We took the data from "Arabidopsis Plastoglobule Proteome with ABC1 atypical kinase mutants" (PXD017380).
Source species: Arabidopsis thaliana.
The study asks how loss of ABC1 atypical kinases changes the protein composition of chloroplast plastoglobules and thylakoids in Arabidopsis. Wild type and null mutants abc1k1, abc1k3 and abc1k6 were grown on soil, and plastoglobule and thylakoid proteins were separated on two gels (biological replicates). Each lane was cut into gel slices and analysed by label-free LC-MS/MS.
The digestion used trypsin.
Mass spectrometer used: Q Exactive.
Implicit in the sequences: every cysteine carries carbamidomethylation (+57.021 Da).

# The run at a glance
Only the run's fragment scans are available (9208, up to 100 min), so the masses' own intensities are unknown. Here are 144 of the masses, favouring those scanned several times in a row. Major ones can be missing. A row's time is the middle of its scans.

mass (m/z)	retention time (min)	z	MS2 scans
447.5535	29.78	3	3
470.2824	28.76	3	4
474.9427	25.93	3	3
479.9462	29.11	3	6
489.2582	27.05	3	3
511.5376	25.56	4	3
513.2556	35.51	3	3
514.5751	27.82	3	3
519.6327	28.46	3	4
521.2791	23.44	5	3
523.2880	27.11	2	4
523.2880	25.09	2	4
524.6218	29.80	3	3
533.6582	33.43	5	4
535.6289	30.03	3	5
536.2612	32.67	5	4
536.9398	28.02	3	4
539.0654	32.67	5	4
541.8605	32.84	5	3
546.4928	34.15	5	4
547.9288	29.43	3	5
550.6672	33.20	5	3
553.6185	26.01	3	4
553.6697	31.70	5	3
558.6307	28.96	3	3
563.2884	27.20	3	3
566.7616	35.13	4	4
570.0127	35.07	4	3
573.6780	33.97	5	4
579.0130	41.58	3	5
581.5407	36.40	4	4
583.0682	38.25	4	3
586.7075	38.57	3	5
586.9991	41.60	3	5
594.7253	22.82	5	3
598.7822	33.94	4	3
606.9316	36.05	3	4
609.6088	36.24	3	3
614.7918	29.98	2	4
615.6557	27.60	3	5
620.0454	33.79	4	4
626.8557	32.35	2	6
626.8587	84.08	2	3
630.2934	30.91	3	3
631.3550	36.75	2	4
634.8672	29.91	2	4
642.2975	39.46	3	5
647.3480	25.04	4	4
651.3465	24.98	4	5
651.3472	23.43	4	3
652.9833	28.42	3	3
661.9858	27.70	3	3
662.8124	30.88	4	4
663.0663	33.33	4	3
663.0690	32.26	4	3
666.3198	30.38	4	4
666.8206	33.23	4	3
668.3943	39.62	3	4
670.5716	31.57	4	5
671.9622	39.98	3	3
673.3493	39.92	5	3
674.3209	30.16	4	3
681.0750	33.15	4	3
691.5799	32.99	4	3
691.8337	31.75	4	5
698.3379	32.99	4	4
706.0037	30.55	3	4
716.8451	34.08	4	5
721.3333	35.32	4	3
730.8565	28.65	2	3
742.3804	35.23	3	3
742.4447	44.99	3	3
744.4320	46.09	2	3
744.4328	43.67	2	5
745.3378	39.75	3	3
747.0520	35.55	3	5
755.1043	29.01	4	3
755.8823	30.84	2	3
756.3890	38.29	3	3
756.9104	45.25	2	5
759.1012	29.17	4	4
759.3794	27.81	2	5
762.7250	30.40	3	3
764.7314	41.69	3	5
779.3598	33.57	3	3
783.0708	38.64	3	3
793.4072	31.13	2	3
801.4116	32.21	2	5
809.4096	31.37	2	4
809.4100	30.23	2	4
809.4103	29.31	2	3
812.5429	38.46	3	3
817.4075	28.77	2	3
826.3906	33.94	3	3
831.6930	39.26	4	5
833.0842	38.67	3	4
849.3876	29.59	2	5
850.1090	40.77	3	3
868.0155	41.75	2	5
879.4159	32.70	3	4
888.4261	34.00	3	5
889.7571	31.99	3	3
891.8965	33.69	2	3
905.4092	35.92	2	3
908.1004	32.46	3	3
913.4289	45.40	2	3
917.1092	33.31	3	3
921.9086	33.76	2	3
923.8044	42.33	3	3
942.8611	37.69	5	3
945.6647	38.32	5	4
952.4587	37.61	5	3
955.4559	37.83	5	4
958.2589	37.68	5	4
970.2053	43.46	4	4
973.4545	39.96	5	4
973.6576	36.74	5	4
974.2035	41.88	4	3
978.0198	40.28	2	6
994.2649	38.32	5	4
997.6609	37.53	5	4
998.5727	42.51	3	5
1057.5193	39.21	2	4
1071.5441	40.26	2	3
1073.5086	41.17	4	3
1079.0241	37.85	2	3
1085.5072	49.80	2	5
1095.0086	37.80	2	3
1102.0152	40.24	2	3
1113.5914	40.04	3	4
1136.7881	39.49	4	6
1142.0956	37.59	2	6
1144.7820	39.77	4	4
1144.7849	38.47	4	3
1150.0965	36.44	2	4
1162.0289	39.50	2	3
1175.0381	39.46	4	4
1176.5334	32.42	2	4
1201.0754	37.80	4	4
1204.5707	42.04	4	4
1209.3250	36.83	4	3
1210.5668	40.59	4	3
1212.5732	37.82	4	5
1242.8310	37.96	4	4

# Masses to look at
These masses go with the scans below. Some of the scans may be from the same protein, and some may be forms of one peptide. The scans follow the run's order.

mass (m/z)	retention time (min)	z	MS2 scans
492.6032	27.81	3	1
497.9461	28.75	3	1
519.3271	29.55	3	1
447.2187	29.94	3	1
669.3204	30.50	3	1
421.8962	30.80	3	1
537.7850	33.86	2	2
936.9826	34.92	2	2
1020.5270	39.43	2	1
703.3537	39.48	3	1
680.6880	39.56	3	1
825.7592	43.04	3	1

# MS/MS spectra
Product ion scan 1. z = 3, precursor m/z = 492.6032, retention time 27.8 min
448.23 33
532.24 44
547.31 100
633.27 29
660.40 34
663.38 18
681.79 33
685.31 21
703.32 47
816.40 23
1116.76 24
Interpreted peaks:
| m/z | ion |
|---|---|
| 547.31 | y5 |
| 660.40 | y6 +I |
| 703.32 | b7 |
| 816.40 | b8 +L |
| 685.31 | b7-H2O |
Proposed peptides:
1. HPDAAPNLIVTEAK (prob. 90%)
From: Protoporphyrinogen oxidase 1, chloroplastic (PPOX1, P55826)

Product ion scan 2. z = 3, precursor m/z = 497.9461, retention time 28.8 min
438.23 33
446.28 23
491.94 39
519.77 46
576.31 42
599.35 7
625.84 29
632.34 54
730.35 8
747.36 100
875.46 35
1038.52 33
Interpreted peaks:
| m/z | ion |
|---|---|
| 446.28 | y4 |
| 632.34 | y6 +GE |
| 747.36 | y7 +D |
| 875.46 | y8 +K |
| 438.23 | y8^2+ |
| 1038.52 | y9 +Y |
| 519.77 | y9^2+ |
| 576.31 | y10^2+ +L |
| 625.84 | y11^2+ +V |
| 730.35 | y7-NH3 |
| 599.35 | b5-H2O |
| 491.94 | prec-H2O^3+ |
Proposed peptides:
1. QIVLYKDGEGTLR (prob. 99%)
From: Protein TIC 55, chloroplastic (TIC55, Q9SK50)

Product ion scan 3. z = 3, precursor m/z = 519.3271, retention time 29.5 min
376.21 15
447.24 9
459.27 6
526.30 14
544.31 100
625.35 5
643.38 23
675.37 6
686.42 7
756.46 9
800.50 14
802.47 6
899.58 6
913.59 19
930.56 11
Interpreted peaks:
| m/z | ion |
|---|---|
| 376.21 | y3 +TQK |
| 544.31 | y5 +PA |
| 643.38 | y6 +V |
| 756.46 | y7 +L |
| 800.50 | b7 |
| 913.59 | b8 +L |
| 526.30 | y5-H2O |
Proposed peptides:
1. KVKVPTFLVPATQK (prob. 90%)
From: 3-isopropylmalate dehydratase large subunit, chloroplastic (IIL1, Q94AR8)

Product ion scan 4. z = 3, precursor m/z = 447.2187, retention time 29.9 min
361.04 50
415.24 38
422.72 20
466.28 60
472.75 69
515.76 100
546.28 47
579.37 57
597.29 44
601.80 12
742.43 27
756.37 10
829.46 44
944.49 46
Interpreted peaks:
| m/z | ion |
|---|---|
| 466.28 | y3 +YKR |
| 579.37 | y4 +L |
| 742.43 | y5 +Y |
| 829.46 | y6 +S |
| 944.49 | y7 +D |
| 472.75 | y7^2+ |
| 546.28 | y8^2+ +F |
Proposed peptides:
1. M[Oxidation]TFDSYLYKR (prob. 99%)
From: Geranylgeranyl diphosphate reductase, chloroplastic (CHLP, Q9CA67)

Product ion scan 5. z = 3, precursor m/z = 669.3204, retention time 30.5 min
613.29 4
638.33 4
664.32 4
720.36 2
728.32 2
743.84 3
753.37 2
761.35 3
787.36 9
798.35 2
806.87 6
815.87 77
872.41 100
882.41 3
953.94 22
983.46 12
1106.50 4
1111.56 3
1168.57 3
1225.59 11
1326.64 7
Interpreted peaks:
| m/z | ion |
|---|---|
| 638.33 | y6 |
| 753.37 | y7 +D |
| 882.41 | y8 +E |
| 983.46 | y9 +T |
| 1111.56 | y10 +K |
| 1168.57 | y11 +G |
| 1225.59 | y12 +G |
| 1326.64 | y13 +T |
| 743.84 | y14^2+ +C |
| 787.36 | y15^2+ +S |
| 815.87 | y16^2+ +G |
| 872.41 | y17^2+ +I |
| 953.94 | y18^2+ +Y |
| 806.87 | y16-H2O^2+ |
Proposed peptides:
1. VYIGSCTGGKTEDFMAAAK (prob. 99%)
From: 3-isopropylmalate dehydratase large subunit, chloroplastic (IIL1, Q94AR8)

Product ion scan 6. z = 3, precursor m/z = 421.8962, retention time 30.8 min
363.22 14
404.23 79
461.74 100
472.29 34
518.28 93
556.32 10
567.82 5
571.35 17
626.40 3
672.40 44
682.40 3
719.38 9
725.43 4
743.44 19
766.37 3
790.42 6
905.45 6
Interpreted peaks:
| m/z | ion |
|---|---|
| 404.23 | y6^2+ |
| 461.74 | y7^2+ +D |
| 518.28 | y8^2+ +L |
| 567.82 | y9^2+ +V |
| 556.32 | y4-NH3 |
| 719.38 | y5-NH3 |
| 790.42 | y6-NH3 |
| 905.45 | y7-NH3 |
Proposed peptides:
1. EVLDAYLRER (prob. 90%)
From: Geranylgeranyl diphosphate reductase, chloroplastic (CHLP, Q9CA67)

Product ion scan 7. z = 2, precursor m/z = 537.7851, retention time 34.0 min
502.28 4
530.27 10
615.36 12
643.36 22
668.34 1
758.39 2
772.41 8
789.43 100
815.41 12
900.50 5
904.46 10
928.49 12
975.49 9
Interpreted peaks:
| m/z | ion |
|---|---|
| 789.43 | y6 |
| 904.46 | y7 +D |
| 975.49 | y8 +A |
| 668.34 | b6 |
| 815.41 | b7 +F |
| 928.49 | b8 +L |
| 772.41 | y6-NH3 |
| 900.50 | a8 |
| 643.36 | internal PREFL |
Proposed peptides:
1. VADPREFLQ (prob. 99%)
From: 3-isopropylmalate dehydratase large subunit, chloroplastic (IIL1, Q94AR8)

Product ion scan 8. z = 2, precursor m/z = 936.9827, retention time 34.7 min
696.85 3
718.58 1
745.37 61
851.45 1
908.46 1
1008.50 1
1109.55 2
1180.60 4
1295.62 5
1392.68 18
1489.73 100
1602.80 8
Interpreted peaks:
| m/z | ion |
|---|---|
| 1008.50 | y8 |
| 1109.55 | y9 +T |
| 1180.60 | y10 +A |
| 1295.62 | y11 +D |
| 1392.68 | y12 +P |
| 696.85 | y12^2+ |
| 1489.73 | y13 +P |
| 745.37 | y13^2+ |
| 1602.80 | y14 +I |
| 851.45 | y15^2+ +V |
Proposed peptides:
1. NGVIPPDATTLNYVENR (prob. 99%)
From: 3-isopropylmalate dehydratase large subunit, chloroplastic (IIL1, Q94AR8)

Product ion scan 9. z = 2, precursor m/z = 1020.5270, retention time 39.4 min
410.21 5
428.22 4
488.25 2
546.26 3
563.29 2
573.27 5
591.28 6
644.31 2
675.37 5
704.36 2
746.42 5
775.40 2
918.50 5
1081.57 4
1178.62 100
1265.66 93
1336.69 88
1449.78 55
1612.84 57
Interpreted peaks:
| m/z | ion |
|---|---|
| 675.37 | y7 |
| 746.42 | y8 +A |
| 918.50 | y10 +TA |
| 1081.57 | y11 +Y |
| 1178.62 | y12 +P |
| 1265.66 | y13 +S |
| 1336.69 | y14 +A |
| 1449.78 | y15 +L |
| 1612.84 | y16 +Y |
| 428.22 | b4 |
| 591.28 | b5 +Y |
| 704.36 | b6 +L |
| 775.40 | b7 +A |
| 410.21 | b4-H2O |
| 573.27 | b5-H2O |
| 563.29 | a5 |
Proposed peptides:
1. EGQIYLASPYTAAASALTGR (prob. 90%)
From: 3-isopropylmalate dehydratase large subunit, chloroplastic (IIL1, Q94AR8)

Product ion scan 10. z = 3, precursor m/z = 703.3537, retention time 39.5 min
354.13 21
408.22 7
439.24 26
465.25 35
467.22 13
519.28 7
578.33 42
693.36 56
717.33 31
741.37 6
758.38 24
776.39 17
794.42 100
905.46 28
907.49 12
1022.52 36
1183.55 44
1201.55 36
Interpreted peaks:
| m/z | ion |
|---|---|
| 408.22 | y3 +NFK |
| 465.25 | y4 +G |
| 578.33 | y5 +L |
| 693.36 | y6 +D |
| 794.42 | y7 +T |
| 907.49 | y8 +I |
| 1022.52 | y9 +D |
| 776.39 | b6 |
| 1201.55 | b9 +FYD |
| 467.22 | b4-H2O |
| 758.38 | b6-H2O |
| 905.46 | b7-H2O |
| 1183.55 | b9-H2O |
Proposed peptides:
1. EQNIKYFYDITDLGNFK (prob. 99%)
From: 3-isopropylmalate dehydratase large subunit, chloroplastic (IIL1, Q94AR8)

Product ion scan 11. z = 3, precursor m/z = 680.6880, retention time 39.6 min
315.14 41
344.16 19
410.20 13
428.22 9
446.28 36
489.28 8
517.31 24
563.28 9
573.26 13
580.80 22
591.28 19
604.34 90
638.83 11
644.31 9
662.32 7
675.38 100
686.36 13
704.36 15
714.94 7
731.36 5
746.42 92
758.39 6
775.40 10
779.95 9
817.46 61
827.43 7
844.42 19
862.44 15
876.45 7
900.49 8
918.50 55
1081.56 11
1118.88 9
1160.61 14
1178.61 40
Same neutral mass as scan 9, at another charge and at about the same time. The peaks in common include that scan's b5, b6, b7, y7, y8, y10, y11 and y12.
Interpreted peaks:
| m/z | ion |
|---|---|
| 446.28 | y4 |
| 517.31 | y5 +A |
| 604.34 | y6 +S |
| 675.38 | y7 +A |
| 746.42 | y8 +A |
| 817.46 | y9 +A |
| 918.50 | y10 +T |
| 1081.56 | y11 +Y |
| 1178.61 | y12 +P |
| 428.22 | b4 |
| 591.28 | b5 +Y |
| 704.36 | b6 +L |
| 775.40 | b7 +A |
| 862.44 | b8 +S |
| 900.49 | y10-H2O |
| 1160.61 | y12-H2O |
| 580.80 | y12-H2O^2+ |
| 410.20 | b4-H2O |
| 573.26 | b5-H2O |
| 686.36 | b6-H2O |
| 844.42 | b8-H2O |
| 563.28 | a5 |
Proposed peptides:
1. EGQIYLASPYTAAASALTGR (prob. 99%)
From: 3-isopropylmalate dehydratase large subunit, chloroplastic (IIL1, Q94AR8)

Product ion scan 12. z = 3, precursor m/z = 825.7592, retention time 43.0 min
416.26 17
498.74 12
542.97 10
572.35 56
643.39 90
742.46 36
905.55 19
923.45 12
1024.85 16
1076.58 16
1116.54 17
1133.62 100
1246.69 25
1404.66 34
Interpreted peaks:
| m/z | ion |
|---|---|
| 416.26 | y4 |
| 572.35 | y6 +GV |
| 643.39 | y7 +A |
| 742.46 | y8 +V |
| 1076.58 | y11 +GNY |
| 1133.62 | y12 +G |
| 1246.69 | y13 +L |
Proposed peptides:
1. SSLTSSGYEGLFLGGNYVAGVALGR (prob. 90%)
From: Protoporphyrinogen oxidase 1, chloroplastic (PPOX1, P55826)

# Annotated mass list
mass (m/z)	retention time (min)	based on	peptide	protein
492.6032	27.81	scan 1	HPDAAPNLIVTEAK	PPOX1
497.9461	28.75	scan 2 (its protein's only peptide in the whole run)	QIVLYKDGEGTLR	TIC55 (rests on one peptide)
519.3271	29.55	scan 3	KVKVPTFLVPATQK	IIL1
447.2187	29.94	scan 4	M[Oxidation]TFDSYLYKR	CHLP
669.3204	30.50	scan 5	VYIGSCTGGKTEDFMAAAK	IIL1
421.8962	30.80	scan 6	EVLDAYLRER	CHLP
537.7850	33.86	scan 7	VADPREFLQ	IIL1
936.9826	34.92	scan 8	NGVIPPDATTLNYVENR	IIL1
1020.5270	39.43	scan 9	EGQIYLASPYTAAASALTGR	IIL1
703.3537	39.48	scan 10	EQNIKYFYDITDLGNFK	IIL1
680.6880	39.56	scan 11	EGQIYLASPYTAAASALTGR	IIL1
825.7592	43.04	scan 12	SSLTSSGYEGLFLGGNYVAGVALGR	PPOX1

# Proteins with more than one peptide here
- Scans 1 and 12: 2 peptides of Protoporphyrinogen oxidase 1, chloroplastic (PPOX1, P55826). These scans cover residues 79-92 and 491-515 of its 537 residues.
- Scans 3, 5, 7, 8, 9, 10 and 11: 6 peptides of 3-isopropylmalate dehydratase large subunit, chloroplastic (IIL1, Q94AR8). These scans cover residues 154-170, 301-317, 371-389, 397-410 and 481-509 of its 509 residues.
- Scans 4 and 6: 2 peptides of Geranylgeranyl diphosphate reductase, chloroplastic (CHLP, Q9CA67). These scans cover residues 148-157 and 423-432 of its 467 residues.